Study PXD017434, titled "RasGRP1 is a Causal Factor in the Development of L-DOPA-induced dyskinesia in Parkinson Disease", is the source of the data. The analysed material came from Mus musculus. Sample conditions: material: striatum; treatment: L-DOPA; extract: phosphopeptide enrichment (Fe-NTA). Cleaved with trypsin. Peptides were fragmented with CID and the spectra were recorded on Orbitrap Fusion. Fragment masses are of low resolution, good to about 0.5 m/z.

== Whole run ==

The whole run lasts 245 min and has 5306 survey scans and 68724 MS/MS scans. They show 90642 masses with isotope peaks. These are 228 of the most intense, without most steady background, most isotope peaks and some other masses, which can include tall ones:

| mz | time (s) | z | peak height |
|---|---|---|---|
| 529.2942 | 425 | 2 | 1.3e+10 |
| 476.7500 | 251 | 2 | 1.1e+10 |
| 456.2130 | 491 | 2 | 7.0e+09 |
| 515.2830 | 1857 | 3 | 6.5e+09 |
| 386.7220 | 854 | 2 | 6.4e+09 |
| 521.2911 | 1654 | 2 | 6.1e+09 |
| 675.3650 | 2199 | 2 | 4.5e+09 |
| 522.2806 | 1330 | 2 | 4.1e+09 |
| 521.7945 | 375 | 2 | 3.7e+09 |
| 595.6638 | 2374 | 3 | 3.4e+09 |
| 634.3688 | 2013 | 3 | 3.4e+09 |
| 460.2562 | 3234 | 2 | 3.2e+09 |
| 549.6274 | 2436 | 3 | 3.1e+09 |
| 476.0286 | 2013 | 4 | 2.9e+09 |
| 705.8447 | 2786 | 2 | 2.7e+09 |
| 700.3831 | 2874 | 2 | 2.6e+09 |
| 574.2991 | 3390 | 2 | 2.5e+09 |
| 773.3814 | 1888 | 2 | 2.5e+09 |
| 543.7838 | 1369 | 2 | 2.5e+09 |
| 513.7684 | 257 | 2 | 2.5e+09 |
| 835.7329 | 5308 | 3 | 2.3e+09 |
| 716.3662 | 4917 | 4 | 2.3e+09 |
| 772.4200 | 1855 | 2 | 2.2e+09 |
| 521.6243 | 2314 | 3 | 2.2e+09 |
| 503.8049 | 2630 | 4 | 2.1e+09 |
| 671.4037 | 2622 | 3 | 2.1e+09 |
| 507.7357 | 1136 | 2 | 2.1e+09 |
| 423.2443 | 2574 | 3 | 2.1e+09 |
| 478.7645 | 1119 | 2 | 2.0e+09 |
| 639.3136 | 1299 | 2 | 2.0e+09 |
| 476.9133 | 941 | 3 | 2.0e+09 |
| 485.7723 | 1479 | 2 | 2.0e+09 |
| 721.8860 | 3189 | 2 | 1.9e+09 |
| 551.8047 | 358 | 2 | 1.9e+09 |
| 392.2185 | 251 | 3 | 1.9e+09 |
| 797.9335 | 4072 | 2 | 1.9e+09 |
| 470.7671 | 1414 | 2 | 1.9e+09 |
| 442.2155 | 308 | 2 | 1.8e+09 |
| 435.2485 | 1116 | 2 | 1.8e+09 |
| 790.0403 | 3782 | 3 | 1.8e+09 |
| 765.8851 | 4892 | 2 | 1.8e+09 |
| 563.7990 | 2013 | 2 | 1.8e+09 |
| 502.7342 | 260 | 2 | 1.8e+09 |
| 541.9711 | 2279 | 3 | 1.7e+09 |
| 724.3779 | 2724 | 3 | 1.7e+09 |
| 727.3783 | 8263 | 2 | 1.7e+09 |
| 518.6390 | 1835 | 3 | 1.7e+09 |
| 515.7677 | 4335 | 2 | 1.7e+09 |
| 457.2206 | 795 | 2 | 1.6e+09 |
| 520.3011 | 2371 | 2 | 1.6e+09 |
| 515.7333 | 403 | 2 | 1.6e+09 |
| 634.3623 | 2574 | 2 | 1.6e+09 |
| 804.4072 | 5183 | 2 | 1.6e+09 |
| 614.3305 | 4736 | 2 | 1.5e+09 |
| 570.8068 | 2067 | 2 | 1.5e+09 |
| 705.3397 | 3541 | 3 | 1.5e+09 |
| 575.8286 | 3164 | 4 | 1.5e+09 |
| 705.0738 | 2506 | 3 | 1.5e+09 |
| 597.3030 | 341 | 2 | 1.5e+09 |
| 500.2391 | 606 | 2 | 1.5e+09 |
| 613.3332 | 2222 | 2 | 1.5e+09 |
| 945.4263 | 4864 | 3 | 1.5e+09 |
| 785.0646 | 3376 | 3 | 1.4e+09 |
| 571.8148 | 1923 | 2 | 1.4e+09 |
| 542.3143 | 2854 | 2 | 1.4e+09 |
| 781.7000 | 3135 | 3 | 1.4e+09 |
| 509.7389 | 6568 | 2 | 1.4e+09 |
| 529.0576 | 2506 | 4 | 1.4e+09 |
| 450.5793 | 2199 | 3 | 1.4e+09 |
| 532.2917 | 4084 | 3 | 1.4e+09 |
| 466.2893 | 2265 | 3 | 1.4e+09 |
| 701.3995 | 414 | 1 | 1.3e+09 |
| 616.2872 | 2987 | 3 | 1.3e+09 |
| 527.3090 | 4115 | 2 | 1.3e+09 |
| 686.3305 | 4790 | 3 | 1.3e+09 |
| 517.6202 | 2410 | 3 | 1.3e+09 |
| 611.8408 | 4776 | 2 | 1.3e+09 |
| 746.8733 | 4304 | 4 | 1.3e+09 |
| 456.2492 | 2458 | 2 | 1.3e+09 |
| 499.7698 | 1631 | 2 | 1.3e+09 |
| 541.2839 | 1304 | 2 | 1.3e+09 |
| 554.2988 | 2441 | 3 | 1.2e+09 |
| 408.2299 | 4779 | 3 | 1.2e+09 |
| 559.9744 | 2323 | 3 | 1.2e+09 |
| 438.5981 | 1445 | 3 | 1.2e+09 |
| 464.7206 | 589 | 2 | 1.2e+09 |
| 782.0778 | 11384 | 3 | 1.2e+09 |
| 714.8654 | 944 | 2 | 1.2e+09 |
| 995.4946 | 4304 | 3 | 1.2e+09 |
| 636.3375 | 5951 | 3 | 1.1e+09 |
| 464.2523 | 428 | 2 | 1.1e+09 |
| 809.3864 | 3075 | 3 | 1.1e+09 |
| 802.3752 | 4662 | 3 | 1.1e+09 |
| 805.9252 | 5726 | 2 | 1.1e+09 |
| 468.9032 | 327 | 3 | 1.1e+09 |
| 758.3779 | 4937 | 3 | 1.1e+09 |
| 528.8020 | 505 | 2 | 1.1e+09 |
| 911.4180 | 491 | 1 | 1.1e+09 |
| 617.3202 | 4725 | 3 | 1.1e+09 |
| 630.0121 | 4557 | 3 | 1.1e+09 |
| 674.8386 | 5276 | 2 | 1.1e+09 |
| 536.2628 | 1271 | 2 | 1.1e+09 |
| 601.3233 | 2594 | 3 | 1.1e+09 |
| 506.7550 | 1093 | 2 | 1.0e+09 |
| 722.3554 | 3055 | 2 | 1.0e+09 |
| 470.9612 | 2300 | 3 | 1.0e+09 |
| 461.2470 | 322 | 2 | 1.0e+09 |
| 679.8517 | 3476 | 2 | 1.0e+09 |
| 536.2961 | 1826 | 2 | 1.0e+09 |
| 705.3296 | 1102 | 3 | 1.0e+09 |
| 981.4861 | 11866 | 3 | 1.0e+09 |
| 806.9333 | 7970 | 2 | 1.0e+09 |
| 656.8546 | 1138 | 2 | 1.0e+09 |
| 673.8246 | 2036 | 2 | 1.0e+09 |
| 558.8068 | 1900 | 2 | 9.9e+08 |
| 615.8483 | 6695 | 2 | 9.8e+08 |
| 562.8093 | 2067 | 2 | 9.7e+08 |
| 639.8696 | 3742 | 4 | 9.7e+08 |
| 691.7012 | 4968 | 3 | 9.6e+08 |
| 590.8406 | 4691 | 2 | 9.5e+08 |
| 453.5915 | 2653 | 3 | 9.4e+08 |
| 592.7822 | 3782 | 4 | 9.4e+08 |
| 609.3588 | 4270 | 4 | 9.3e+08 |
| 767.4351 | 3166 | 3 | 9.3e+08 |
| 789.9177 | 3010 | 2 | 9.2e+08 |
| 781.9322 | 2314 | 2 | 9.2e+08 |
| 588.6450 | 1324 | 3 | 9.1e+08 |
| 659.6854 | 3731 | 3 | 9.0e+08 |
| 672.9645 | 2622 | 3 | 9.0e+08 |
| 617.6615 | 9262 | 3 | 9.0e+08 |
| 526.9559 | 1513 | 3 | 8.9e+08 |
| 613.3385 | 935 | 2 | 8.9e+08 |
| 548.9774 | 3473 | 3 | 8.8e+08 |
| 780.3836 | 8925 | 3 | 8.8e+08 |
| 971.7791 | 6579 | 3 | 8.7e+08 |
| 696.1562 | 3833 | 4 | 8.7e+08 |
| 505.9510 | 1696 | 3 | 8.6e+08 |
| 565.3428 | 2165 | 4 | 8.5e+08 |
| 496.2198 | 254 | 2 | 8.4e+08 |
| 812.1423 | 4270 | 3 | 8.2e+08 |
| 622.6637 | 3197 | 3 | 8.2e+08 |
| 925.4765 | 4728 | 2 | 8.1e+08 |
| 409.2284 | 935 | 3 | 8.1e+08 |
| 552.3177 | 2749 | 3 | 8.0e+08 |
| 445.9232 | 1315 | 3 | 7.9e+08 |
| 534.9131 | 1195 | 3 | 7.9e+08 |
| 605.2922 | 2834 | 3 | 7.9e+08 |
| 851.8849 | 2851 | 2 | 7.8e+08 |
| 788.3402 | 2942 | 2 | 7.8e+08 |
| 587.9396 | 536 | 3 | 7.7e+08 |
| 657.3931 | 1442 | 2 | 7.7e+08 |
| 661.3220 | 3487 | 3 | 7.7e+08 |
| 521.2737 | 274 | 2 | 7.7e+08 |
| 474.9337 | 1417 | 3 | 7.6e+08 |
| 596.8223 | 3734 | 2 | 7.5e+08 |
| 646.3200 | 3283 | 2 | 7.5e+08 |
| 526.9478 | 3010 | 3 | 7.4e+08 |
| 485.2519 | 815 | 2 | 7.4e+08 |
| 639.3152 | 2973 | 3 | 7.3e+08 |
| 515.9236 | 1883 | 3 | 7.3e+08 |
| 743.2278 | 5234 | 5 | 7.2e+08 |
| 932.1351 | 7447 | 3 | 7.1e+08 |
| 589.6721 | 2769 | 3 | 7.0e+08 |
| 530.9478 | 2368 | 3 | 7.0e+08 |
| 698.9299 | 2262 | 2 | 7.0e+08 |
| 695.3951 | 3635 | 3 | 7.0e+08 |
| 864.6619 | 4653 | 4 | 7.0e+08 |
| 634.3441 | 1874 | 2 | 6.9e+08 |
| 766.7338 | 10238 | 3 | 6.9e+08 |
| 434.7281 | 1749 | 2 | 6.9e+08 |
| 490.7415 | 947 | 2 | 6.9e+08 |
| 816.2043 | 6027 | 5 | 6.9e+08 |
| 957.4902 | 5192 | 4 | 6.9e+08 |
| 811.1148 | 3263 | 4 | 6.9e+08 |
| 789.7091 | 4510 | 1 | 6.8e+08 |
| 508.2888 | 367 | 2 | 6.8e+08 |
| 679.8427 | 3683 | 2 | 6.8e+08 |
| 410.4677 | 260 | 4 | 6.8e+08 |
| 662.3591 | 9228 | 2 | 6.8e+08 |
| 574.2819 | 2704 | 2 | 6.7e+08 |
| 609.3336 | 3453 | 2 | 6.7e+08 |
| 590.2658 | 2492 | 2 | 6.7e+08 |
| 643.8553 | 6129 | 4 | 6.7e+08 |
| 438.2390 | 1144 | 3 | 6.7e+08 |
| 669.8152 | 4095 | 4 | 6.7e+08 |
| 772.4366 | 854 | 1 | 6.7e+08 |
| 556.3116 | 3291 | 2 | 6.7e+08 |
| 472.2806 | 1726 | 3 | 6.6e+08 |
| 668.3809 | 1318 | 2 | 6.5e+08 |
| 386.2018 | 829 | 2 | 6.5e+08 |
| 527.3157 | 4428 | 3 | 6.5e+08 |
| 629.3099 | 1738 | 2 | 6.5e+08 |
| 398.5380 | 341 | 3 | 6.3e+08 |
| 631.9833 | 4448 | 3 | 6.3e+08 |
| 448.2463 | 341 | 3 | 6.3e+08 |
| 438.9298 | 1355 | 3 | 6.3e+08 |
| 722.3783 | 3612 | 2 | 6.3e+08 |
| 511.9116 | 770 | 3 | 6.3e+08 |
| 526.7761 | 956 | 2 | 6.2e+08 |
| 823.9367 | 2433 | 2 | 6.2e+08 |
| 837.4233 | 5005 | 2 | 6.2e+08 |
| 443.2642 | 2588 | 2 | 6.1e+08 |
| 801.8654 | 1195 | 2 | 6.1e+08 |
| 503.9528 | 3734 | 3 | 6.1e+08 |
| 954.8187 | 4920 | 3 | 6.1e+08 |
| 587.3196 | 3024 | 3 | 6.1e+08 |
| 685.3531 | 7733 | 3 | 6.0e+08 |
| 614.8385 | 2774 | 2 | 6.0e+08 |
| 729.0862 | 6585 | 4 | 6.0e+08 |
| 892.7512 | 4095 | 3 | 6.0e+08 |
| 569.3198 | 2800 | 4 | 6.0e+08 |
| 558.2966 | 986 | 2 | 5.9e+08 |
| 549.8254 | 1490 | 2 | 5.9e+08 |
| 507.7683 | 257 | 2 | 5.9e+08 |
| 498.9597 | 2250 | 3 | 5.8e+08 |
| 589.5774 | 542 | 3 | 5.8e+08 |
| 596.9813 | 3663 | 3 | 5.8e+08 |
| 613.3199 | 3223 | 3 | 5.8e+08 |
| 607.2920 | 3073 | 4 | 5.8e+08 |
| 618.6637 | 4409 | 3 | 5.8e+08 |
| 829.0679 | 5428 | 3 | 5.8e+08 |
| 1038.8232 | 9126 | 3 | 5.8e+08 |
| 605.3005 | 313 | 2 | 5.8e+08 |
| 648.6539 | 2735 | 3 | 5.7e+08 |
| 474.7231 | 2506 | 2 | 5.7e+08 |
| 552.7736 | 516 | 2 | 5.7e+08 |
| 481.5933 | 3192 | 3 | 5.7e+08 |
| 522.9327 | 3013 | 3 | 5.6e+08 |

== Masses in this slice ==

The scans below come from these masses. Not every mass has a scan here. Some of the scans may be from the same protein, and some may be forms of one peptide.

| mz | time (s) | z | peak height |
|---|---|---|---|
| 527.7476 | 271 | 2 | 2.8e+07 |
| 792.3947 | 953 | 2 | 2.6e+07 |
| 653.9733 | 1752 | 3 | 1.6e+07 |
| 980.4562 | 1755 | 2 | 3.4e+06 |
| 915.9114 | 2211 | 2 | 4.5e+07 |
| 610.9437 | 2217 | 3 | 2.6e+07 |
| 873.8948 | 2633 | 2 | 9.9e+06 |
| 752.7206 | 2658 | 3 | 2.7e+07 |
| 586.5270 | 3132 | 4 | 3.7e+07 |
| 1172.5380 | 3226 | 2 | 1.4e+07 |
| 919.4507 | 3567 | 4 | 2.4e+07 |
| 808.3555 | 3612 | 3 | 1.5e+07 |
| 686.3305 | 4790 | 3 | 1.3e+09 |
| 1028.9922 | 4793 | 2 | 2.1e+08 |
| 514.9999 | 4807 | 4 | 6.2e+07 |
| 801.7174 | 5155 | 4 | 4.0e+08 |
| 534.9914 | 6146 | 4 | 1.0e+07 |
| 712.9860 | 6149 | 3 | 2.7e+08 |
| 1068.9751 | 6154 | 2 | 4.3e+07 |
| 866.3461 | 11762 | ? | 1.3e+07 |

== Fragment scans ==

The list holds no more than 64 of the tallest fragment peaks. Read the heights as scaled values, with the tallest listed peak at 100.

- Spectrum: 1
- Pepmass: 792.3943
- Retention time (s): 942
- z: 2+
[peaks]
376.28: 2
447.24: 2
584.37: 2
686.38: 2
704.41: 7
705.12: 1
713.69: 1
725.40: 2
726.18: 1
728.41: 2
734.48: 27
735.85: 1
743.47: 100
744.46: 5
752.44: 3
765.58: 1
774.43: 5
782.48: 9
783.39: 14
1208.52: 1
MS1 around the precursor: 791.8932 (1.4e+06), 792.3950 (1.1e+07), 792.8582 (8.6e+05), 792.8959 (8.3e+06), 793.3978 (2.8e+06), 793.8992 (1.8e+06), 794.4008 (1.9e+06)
Sequence: (tmt)-SSGSSS(ph)PTHAK(tmt) (tentative, 40%); alternatively (tmt)-S(ph)SGSSSPTHAK(tmt) (doubtful, 10%); alternatively (tmt)-SS(ph)GSSSPTHAK(tmt) (doubtful, 10%); alternatively (tmt)-SSGS(ph)SSPTHAK(tmt) (doubtful, 10%)
Source protein: Claudin-11 (Cldn11, Q60771), if the peptide is right
Peak labels, assuming the first:
- y2 +AK(tmt), 447.24
- y3 +H, 584.37
- y5 +PT, 782.48
- b10, 1208.52
- b6-H3PO4, 704.41
- a6, 774.43
- p-H3PO4 2+, 743.47
- p-H2O 2+, 783.39

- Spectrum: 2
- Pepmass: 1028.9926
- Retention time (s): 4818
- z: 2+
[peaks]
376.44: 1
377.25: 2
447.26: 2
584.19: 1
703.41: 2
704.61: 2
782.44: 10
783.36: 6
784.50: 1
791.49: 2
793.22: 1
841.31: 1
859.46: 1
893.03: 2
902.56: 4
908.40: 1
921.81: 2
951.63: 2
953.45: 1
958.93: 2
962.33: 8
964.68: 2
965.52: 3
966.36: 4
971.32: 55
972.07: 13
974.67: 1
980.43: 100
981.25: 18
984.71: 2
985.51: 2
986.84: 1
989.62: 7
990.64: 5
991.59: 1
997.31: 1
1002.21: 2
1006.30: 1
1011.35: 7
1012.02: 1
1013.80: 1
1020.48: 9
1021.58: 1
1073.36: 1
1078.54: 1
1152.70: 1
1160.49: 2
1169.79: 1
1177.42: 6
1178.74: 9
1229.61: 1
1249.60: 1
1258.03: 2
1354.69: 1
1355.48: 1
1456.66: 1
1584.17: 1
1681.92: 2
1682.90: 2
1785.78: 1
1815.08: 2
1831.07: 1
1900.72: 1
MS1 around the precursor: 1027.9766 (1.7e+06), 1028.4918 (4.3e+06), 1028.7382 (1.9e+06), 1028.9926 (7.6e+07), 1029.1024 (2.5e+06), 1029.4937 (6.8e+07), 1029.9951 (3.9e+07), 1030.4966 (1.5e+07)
Sequence: (tmt)-FYYSSGSSS(ph)PTHAK(tmt) (leaning, 80%); alternatively (tmt)-FYYSSGSS(ph)SPTHAK(tmt) (doubtful, 10%)
Source protein: Claudin-11 (Cldn11, Q60771)
Peak labels, assuming the first:
- y5, 782.44
- b9-H3PO4, 1177.42
- p-H3PO4 2+, 980.43
- y5 isotope, 783.36

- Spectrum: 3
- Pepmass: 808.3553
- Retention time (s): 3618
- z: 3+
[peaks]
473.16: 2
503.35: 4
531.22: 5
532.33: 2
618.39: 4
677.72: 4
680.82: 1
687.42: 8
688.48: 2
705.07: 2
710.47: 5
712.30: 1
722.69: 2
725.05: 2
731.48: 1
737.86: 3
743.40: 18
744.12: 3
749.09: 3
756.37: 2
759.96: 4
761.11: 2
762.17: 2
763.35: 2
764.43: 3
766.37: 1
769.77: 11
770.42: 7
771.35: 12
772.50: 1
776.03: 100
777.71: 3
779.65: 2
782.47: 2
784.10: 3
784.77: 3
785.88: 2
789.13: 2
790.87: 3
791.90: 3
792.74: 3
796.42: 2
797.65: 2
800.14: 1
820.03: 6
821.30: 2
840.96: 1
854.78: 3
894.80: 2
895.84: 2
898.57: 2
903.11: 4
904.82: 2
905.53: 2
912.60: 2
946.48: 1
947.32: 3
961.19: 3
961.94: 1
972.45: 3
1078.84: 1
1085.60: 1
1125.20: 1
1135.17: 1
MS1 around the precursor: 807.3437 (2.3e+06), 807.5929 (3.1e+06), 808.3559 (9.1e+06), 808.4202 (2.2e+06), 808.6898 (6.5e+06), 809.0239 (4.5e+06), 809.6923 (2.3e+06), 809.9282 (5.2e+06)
Sequence: (tmt)-GTDDS(ph)PK(tmt)NS(ph)QEDLQDR (confident, 99%)
Source protein: Transcription elongation factor A protein-like 5 (Tceal5, Q8CCT4) (or a close relative)
Peak labels:
- y4, 531.22
- y10 2+, 771.35
- y11 2+ +P, 820.03
- y13 2+ +DS(ph), 961.19
- b3 +(tmt)-GTD, 503.35
- b4 +D, 618.39
- y8-H3PO4, 972.45
- b5-H3PO4, 687.42
- p-H3PO4 3+, 776.03
- b5-H3PO4 isotope, 688.48

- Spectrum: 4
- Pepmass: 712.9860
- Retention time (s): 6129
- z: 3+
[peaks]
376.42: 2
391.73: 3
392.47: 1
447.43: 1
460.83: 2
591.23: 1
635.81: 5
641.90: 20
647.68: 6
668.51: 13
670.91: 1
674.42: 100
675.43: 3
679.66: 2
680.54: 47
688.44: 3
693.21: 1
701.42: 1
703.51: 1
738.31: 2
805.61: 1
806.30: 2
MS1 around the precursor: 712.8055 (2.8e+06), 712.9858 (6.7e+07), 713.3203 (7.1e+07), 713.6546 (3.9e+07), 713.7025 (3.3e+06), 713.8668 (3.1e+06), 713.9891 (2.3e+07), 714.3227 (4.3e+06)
Sequence: (tmt)-FYYSS(ph)GSSS(ph)PTHAK(tmt) (doubtful, 20%); alternatively (tmt)-FYYS(ph)SGSSS(ph)PTHAK(tmt) (doubtful, 15%); alternatively (tmt)-FYYSSGS(ph)SS(ph)PTHAK(tmt) (doubtful, 10%); alternatively (tmt)-FYYSSGSS(ph)S(ph)PTHAK(tmt) (doubtful, 10%)
Source protein: Claudin-11 (Cldn11, Q60771), if the peptide is right
Peak labels, assuming the first:
- y10 2+, 674.42
- y4-NH3, 668.51
- p-H3PO4 3+, 680.54

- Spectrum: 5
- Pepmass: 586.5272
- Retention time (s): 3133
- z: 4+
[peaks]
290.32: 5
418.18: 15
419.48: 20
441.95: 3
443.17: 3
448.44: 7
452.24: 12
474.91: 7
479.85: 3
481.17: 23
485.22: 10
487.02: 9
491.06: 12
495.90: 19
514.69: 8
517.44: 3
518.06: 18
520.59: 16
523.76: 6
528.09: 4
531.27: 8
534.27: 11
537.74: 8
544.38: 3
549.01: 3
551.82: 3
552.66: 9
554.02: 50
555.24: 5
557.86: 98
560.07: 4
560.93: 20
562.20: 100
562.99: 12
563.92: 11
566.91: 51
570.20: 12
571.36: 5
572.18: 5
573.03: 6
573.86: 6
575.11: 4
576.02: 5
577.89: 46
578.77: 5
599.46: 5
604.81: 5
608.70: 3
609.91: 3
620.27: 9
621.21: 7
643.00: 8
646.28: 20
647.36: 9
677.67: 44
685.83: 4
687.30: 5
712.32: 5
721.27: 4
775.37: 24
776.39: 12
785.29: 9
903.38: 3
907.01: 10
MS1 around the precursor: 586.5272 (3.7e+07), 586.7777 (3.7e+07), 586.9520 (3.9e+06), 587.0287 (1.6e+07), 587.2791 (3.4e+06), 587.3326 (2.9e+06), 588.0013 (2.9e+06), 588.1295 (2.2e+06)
Sequence: (tmt)-GTDDS(ph)PK(tmt)NSQEDLQDR (leaning, 75%); alternatively (tmt)-GT(ph)DDSPK(tmt)NSQEDLQDR (doubtful, 20%)
Source protein: Transcription elongation factor A protein-like 5 (Tceal5, Q8CCT4) (or a close relative)
Peak labels, assuming the first:
- y3 +QDR, 418.18
- y4 +L, 531.27
- y5 +D, 646.28
- y6 +E, 775.37
- y7 +Q, 903.38
- y7 2+, 452.24
- y8 2+ +S, 495.90
- y9 2+ +N, 552.66
- y11 3+ +PK(tmt), 520.59
- b5, 785.29
- b8 2+ +PK(tmt)N, 677.67
- b12 2+, 907.01
- b3-H2O, 485.22
- b5-H3PO4, 687.30
- b7 2+ or y14-H3PO4 3+, 620.27
- p-H3PO4 4+, 562.20
- y5 isotope, 647.36
- y6 isotope, 776.39

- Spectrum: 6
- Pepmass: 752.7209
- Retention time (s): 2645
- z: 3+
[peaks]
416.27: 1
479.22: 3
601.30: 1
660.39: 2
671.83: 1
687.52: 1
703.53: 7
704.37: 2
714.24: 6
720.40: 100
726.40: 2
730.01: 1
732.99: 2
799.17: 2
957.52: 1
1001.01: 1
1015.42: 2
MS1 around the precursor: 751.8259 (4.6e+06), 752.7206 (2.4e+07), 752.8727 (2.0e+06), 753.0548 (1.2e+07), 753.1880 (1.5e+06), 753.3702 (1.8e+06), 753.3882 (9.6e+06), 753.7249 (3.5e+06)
Sequence: (tmt)-ADEDK(tmt)S(ph)DAEGK(tmt)PAR (fairly confident, 90%)
Source protein: Transcription elongation factor A protein-like 5 (Tceal5, Q8CCT4)
Peak labels:
- y7 2+, 479.22
- p-H3PO4 3+, 720.40

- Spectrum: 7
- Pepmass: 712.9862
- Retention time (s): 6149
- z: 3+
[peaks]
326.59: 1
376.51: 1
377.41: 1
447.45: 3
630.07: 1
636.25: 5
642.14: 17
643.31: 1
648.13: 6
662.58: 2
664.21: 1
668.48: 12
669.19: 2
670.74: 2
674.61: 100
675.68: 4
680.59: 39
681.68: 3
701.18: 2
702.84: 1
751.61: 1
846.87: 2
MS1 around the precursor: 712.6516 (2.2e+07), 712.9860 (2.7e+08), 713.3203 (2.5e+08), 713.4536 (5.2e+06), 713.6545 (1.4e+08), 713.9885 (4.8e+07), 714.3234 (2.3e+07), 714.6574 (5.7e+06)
Sequence: (tmt)-FYYSS(ph)GSSS(ph)PTHAK(tmt) (doubtful, 10%); alternatively (tmt)-FYYS(ph)SGSSS(ph)PTHAK(tmt) (doubtful, 10%); alternatively (tmt)-FYYSSGSS(ph)S(ph)PTHAK(tmt) (doubtful, 10%); alternatively (tmt)-FYYSSGS(ph)SS(ph)PTHAK(tmt) (doubtful, 10%)
Source protein: Claudin-11 (Cldn11, Q60771), if the peptide is right
Peak labels, assuming the first:
- y2 +AK(tmt), 447.45
- y10 2+, 674.61
- y4-NH3, 668.48
- p-H3PO4 3+, 680.59

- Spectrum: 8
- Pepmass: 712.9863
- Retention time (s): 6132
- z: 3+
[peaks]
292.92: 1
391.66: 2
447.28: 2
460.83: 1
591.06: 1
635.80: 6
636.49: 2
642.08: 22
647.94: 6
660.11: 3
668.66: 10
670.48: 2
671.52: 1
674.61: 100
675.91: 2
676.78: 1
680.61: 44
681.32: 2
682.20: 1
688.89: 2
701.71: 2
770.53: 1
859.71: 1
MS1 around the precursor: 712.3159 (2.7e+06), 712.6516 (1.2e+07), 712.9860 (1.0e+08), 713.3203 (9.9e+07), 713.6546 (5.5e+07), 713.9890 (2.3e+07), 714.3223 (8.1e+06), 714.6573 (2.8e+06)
Sequence: (tmt)-FYYSS(ph)GSSS(ph)PTHAK(tmt) (doubtful, 20%); alternatively (tmt)-FYYS(ph)SGSSS(ph)PTHAK(tmt) (doubtful, 15%); alternatively (tmt)-FYYSSGS(ph)SS(ph)PTHAK(tmt) (doubtful, 10%); alternatively (tmt)-FYYSSGSS(ph)S(ph)PTHAK(tmt) (doubtful, 10%)
Source protein: Claudin-11 (Cldn11, Q60771), if the peptide is right
Peak labels, assuming the first:
- y2 +AK(tmt), 447.28
- y10 2+, 674.61
- y11-H3PO4 2+, 668.66
- p-H3PO4 3+, 680.61

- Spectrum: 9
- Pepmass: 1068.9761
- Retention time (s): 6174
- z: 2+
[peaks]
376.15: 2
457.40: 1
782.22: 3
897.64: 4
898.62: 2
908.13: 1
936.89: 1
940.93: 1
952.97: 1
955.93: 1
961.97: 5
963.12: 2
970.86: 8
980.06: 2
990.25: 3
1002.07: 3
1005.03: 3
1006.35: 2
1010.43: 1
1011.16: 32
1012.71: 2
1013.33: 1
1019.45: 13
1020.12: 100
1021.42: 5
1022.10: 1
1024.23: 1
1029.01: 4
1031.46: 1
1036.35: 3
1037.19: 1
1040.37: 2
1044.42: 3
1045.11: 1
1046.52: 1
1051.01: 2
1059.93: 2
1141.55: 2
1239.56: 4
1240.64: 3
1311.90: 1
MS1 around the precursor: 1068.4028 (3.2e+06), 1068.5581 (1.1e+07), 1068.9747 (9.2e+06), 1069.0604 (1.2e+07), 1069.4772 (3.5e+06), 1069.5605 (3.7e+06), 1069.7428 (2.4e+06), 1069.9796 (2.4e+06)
Sequence: (tmt)-FYYSSGSS(ph)S(ph)PTHAK(tmt) (doubtful, 15%); alternatively (tmt)-FYYS(ph)SGSSS(ph)PTHAK(tmt) (doubtful, 10%); alternatively (tmt)-FYYSS(ph)GSSS(ph)PTHAK(tmt) (doubtful, 5%); alternatively (tmt)-FYYSSGSSS(ph)PT(ph)HAK(tmt) (doubtful, 5%)
Source protein: Claudin-11 (Cldn11, Q60771), if the peptide is right
Peak labels, assuming the first:
- y5, 782.22
- b7, 1021.42
- p-H3PO4 2+, 1020.12
- p-H2O 2+, 1059.93

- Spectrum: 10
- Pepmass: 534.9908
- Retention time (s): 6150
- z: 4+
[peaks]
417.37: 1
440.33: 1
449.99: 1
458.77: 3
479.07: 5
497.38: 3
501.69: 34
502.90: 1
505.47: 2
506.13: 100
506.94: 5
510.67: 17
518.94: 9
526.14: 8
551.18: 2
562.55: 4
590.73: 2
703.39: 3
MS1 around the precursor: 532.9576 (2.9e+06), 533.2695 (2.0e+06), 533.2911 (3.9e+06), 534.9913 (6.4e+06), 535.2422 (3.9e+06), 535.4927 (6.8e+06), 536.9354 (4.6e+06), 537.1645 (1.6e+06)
Sequence: (tmt)-FYYS(ph)SGSSS(ph)PTHAK(tmt) (doubtful, 25%); alternatively (tmt)-FYYSS(ph)GSSS(ph)PTHAK(tmt) (doubtful, 25%); alternatively (tmt)-FYYS(ph)SGSS(ph)SPTHAK(tmt) (doubtful, 5%); alternatively (tmt)-FYYSS(ph)GSS(ph)SPTHAK(tmt) (doubtful, 5%)
Source protein: Claudin-11 (Cldn11, Q60771), if the peptide is right
Peak labels, assuming the first:
- y7 2+, 518.94
- y8 2+ +S, 562.55
- b3 +(tmt)-FYY, 703.39
- b7 2+, 551.18
- p-H3PO4 4+, 510.67

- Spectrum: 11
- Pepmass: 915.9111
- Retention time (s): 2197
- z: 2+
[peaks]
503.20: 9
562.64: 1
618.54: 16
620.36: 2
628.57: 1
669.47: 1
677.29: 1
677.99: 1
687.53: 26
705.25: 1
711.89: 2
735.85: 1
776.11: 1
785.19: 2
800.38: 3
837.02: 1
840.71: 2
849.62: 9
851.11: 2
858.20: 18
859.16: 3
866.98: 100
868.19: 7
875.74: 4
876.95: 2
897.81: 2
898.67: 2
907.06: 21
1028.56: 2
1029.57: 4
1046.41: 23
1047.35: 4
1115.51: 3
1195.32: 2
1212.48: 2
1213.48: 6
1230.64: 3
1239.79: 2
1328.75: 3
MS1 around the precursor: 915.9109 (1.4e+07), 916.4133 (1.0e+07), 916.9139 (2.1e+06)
Sequence: (tmt)-GTDDS(ph)PK(tmt)NSQED (confident, 98%)
Source protein: Transcription elongation factor A protein-like 5 (Tceal5, Q8CCT4) (or a close relative)
Peak labels:
- y7, 1046.41
- y8 +S(ph), 1213.48
- y9 +D, 1328.75
- b3 +(tmt)-GTD, 503.20
- b4 +D, 618.54
- b11 2+, 849.62
- y7-H2O, 1028.56
- y7-NH3, 1029.57
- y8-H3PO4, 1115.51
- y9-H3PO4, 1230.64
- b5-H3PO4, 687.53
- b11-H3PO4 2+, 800.38
- p-H3PO4 2+, 866.98
- p-H2O 2+, 907.06
- y7 isotope, 1047.35

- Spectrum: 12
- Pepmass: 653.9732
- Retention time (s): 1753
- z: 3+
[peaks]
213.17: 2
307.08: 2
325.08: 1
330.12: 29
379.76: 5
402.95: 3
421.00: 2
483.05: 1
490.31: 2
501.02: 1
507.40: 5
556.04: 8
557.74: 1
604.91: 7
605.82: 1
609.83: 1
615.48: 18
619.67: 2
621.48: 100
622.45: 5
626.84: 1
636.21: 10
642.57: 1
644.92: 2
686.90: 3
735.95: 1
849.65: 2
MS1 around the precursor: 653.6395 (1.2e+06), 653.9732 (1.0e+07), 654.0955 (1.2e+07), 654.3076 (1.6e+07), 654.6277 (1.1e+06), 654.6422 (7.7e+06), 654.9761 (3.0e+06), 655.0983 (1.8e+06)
Sequence: (tmt)-GRAEDEGS(ph)TEEGGK(tmt) (fairly confident, 85%)
Source protein: Transcription elongation factor A protein-like 5 (Tceal5, Q8CCT4)
Peak labels:
- y3 +GGK(tmt), 490.31
- y4 +E, 619.67
- b5 2+, 379.76
- b8 2+ +EGS(ph), 556.04
- b8-H3PO4 2+, 507.40
- b11-H3PO4 2+, 686.90
- a4, 615.48
- p-H3PO4 3+, 621.48

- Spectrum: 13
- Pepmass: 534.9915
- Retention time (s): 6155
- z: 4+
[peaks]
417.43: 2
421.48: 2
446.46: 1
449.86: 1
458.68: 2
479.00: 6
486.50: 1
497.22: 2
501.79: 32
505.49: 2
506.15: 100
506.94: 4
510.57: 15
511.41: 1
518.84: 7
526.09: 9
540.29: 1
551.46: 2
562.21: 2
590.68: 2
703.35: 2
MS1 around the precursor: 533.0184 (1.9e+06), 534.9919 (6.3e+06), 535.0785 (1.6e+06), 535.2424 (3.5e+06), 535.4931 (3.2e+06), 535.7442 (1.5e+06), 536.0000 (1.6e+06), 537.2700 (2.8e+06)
Sequence: (tmt)-FYYS(ph)SGSSS(ph)PTHAK(tmt) (doubtful, 30%); alternatively (tmt)-FYYSS(ph)GSSS(ph)PTHAK(tmt) (doubtful, 25%); alternatively (tmt)-FYYS(ph)SGSS(ph)SPTHAK(tmt) (doubtful, 5%); alternatively (tmt)-FYYS(ph)SGSSSPT(ph)HAK(tmt) (doubtful, 5%)
Source protein: Claudin-11 (Cldn11, Q60771), if the peptide is right
Peak labels, assuming the first:
- y7 2+, 518.84
- y8 2+ +S, 562.21
- b7 2+, 551.46
- p-H3PO4 4+, 510.57

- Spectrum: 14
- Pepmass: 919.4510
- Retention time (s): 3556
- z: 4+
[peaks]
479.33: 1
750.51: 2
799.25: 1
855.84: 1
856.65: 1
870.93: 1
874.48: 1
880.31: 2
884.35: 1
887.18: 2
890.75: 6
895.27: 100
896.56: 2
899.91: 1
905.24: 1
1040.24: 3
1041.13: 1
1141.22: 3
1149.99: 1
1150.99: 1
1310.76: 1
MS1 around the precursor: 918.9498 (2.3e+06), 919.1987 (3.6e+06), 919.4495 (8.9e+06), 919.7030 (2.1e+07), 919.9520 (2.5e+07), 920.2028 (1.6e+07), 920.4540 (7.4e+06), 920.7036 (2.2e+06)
Sequence: (tmt)-AEDEGSTEEGGK(tmt)ADEDK(tmt)S(ph)DAEGK(tmt)PAR (tentative, 40%); alternatively (tmt)-AEDEGS(ph)TEEGGK(tmt)ADEDK(tmt)SDAEGK(tmt)PAR (doubtful, 15%); alternatively (tmt)-AEDEGST(ph)EEGGK(tmt)ADEDK(tmt)SDAEGK(tmt)PAR (doubtful, 5%)
Source protein: Transcription elongation factor A protein-like 5 (Tceal5, Q8CCT4), if the peptide is right
Peak labels, assuming the first:
- b16 2+, 1040.24
- y19-H3PO4 3+, 887.18
- p-H3PO4 4+, 895.27

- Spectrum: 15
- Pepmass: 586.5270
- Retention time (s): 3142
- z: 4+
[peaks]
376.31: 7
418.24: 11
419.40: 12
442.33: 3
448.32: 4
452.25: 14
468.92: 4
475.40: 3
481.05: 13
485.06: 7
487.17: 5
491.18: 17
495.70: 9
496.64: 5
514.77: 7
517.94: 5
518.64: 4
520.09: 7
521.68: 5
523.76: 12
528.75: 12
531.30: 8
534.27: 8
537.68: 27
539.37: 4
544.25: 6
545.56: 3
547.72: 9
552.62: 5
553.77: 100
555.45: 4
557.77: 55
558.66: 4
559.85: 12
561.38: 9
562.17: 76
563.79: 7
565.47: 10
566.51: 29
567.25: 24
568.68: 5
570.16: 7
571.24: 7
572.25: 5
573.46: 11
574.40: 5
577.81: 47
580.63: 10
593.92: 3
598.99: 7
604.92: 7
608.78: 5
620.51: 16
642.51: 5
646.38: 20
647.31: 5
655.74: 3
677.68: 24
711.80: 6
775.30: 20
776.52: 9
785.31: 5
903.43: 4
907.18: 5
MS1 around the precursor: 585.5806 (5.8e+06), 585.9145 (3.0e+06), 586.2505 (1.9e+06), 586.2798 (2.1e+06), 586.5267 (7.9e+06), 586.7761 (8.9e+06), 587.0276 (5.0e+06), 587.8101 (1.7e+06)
Sequence: (tmt)-GTDDS(ph)PK(tmt)NSQEDLQDR (leaning, 80%); alternatively (tmt)-GT(ph)DDSPK(tmt)NSQEDLQDR (doubtful, 15%)
Source protein: Transcription elongation factor A protein-like 5 (Tceal5, Q8CCT4) (or a close relative)
Peak labels, assuming the first:
- y3 +QDR, 418.24
- y4 +L, 531.30
- y5 +D, 646.38
- y6 +E, 775.30
- y7 +Q, 903.43
- y7 2+, 452.25
- y8 2+ +S, 495.70
- b5, 785.31
- b7 2+ +PK(tmt), 620.51
- b8 2+ +N, 677.68
- p-H3PO4 4+, 562.17
- y5 isotope, 647.31

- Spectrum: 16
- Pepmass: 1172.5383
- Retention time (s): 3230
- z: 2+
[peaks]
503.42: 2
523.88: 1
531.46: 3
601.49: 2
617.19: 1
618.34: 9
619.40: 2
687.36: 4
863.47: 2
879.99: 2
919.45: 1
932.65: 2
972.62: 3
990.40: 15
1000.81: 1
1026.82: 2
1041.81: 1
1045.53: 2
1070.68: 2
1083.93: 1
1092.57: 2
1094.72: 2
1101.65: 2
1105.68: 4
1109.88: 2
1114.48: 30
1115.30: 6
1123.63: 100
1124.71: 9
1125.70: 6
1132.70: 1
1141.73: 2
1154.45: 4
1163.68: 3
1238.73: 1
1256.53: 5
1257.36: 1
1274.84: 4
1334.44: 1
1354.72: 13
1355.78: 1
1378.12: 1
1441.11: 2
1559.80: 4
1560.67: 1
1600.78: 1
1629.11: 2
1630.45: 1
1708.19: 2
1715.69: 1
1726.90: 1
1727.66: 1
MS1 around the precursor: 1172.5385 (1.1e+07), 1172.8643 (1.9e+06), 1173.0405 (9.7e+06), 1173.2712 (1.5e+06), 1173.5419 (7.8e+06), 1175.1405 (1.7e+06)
Sequence: (tmt)-GTDDSPK(tmt)N(deam)S(ph)QEDLQDR (tentative, 40%)
Source protein: Transcription elongation factor A protein-like 5 (Tceal5, Q8CCT4) (or a close relative), if the peptide is right
Peak labels:
- y4, 531.46
- y8, 1070.68
- b4, 618.34
- b8, 1274.84
- y8-H3PO4, 972.62
- b5-H2O, 687.36
- p-H3PO4 2+, 1123.63
- p-H2O 2+, 1163.68
- b4 isotope, 619.40

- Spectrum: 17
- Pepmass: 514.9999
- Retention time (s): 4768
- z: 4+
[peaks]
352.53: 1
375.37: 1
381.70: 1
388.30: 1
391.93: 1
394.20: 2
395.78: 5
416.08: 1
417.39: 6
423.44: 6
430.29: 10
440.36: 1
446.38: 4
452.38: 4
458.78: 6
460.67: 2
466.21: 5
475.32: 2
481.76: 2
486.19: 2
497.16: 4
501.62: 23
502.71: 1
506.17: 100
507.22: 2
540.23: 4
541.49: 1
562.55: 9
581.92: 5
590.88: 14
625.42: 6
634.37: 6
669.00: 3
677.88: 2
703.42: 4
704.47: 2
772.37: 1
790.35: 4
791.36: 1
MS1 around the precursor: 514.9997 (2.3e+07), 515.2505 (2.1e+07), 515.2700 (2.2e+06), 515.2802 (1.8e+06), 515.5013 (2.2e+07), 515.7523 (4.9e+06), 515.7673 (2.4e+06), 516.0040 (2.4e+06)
Sequence: (tmt)-FYYSSGSSS(ph)PTHAK(tmt) (leaning, 70%); alternatively (tmt)-FYYSS(ph)GSSSPTHAK(tmt) (doubtful, 10%); alternatively (tmt)-FYYSSGSS(ph)SPTHAK(tmt) (doubtful, 5%); alternatively (tmt)-FYYSSGS(ph)SSPTHAK(tmt) (doubtful, 5%)
Source protein: Claudin-11 (Cldn11, Q60771)
Peak labels, assuming the first:
- y8 2+, 562.55
- y9 2+ +G, 590.88
- y10 2+ +S, 634.37
- b2 +(tmt)-FY, 540.23
- b3 +Y, 703.42
- b4 +S, 790.35
- y2-NH3, 430.29
- b3 isotope, 704.47
- b4 isotope, 791.36

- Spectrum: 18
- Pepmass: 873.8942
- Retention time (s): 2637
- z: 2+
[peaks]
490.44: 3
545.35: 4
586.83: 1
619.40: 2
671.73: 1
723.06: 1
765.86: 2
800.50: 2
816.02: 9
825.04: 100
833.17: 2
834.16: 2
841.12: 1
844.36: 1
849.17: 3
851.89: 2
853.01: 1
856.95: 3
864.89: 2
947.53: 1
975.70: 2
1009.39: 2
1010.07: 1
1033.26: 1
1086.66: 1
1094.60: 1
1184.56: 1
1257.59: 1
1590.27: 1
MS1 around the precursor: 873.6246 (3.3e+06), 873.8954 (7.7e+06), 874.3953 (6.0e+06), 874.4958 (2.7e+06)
Sequence: (tmt)-AEDEGS(ph)TEEGGK(tmt) (leaning, 80%); alternatively (tmt)-AEDEGST(ph)EEGGK(tmt) (doubtful, 10%)
Source protein: Transcription elongation factor A protein-like 5 (Tceal5, Q8CCT4)
Peak labels, assuming the first:
- y3 +GGK(tmt), 490.44
- y4 +E, 619.40
- b3 +(tmt)-AED, 545.35
- y8-H3PO4, 975.70
- b6-H3PO4, 800.50
- p-H3PO4 2+, 825.04

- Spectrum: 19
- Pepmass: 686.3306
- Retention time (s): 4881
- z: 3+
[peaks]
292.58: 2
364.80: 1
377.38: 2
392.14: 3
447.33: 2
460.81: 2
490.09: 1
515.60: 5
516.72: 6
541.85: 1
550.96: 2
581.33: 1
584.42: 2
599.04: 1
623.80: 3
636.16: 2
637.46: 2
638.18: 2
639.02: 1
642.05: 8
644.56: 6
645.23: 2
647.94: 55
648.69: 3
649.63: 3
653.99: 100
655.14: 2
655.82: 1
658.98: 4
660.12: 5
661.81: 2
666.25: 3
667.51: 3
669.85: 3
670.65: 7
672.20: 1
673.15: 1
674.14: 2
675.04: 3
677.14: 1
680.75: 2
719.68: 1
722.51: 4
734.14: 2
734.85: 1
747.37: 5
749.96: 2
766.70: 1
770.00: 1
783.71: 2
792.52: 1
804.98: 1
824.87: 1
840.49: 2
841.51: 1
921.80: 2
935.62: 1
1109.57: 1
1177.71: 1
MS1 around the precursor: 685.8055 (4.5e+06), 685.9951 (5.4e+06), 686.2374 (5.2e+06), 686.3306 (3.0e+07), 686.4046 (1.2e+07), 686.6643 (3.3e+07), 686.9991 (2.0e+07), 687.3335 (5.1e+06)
Sequence: (tmt)-FYYSSGSSS(ph)PTHAK(tmt) (doubtful, 30%); alternatively (tmt)-FYYSSGS(ph)SSPTHAK(tmt) (doubtful, 15%); alternatively (tmt)-FYYS(ph)SGSSSPTHAK(tmt) (doubtful, 15%); alternatively (tmt)-FYYSS(ph)GSSSPTHAK(tmt) (doubtful, 10%)
Source protein: Claudin-11 (Cldn11, Q60771), if the peptide is right
Peak labels, assuming the first:
- y2 +AK(tmt), 447.33
- y4-H2O, 667.51
- p-H3PO4 3+, 653.99

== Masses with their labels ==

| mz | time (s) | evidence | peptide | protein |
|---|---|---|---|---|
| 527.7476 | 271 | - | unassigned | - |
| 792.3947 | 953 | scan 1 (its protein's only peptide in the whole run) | (tmt)-SSGSSS(ph)PTHAK(tmt) (only a guess) | Cldn11, if the peptide is right (rests on one peptide) |
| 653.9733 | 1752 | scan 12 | (tmt)-GRAEDEGS(ph)TEEGGK(tmt) | Tceal5 |
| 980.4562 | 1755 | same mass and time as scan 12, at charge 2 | (tmt)-GRAEDEGS(ph)TEEGGK(tmt) | Tceal5 |
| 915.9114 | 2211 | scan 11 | (tmt)-GTDDS(ph)PK(tmt)NSQED | Tceal5 (or a close relative) |
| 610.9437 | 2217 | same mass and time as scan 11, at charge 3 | (tmt)-GTDDS(ph)PK(tmt)NSQED | Tceal5 (or a close relative) |
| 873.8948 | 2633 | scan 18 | (tmt)-AEDEGS(ph)TEEGGK(tmt) (site uncertain) | Tceal5 |
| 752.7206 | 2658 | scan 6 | (tmt)-ADEDK(tmt)S(ph)DAEGK(tmt)PAR | Tceal5 |
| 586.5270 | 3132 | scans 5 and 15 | (tmt)-GTDDS(ph)PK(tmt)NSQEDLQDR (site uncertain) | Tceal5 (or a close relative) |
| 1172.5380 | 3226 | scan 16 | (tmt)-GTDDSPK(tmt)N(deam)S(ph)QEDLQDR (only a guess) | Tceal5 (or a close relative), if the peptide is right |
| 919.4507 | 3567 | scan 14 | (tmt)-AEDEGSTEEGGK(tmt)ADEDK(tmt)S(ph)DAEGK(tmt)PAR (only a guess) | Tceal5, if the peptide is right |
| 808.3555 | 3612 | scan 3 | (tmt)-GTDDS(ph)PK(tmt)NS(ph)QEDLQDR | Tceal5 (or a close relative) |
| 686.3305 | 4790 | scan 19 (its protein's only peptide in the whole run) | (tmt)-FYYSSGSSS(ph)PTHAK(tmt) (only a guess) | Cldn11, if the peptide is right (rests on one peptide) |
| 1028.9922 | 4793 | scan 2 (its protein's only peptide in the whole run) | (tmt)-FYYSSGSSS(ph)PTHAK(tmt) (site uncertain) | Cldn11 (rests on one peptide) |
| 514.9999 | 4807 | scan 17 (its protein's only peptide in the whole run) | (tmt)-FYYSSGSSS(ph)PTHAK(tmt) (site uncertain) | Cldn11 (rests on one peptide) |
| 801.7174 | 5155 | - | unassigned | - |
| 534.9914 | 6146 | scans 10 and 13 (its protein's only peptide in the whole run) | (tmt)-FYYS(ph)SGSSS(ph)PTHAK(tmt) (only a guess) | Cldn11, if the peptide is right (rests on one peptide) |
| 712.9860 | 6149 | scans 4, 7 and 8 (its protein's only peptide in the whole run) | (tmt)-FYYSS(ph)GSSS(ph)PTHAK(tmt) (only a guess) | Cldn11, if the peptide is right (rests on one peptide) |
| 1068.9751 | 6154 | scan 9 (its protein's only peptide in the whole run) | (tmt)-FYYSSGSS(ph)S(ph)PTHAK(tmt) (only a guess) | Cldn11, if the peptide is right (rests on one peptide) |
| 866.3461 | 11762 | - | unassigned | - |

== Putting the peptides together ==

- Scans 3, 5, 6, 11, 12, 15 and 18: 5 peptides of Transcription elongation factor A protein-like 5 (Tceal5, Q8CCT4). These scans cover residues 16-43 and 116-131 of its 200 residues. 2 of the peptides could also come from a close relative. Scans 14 and 16 may belong here too.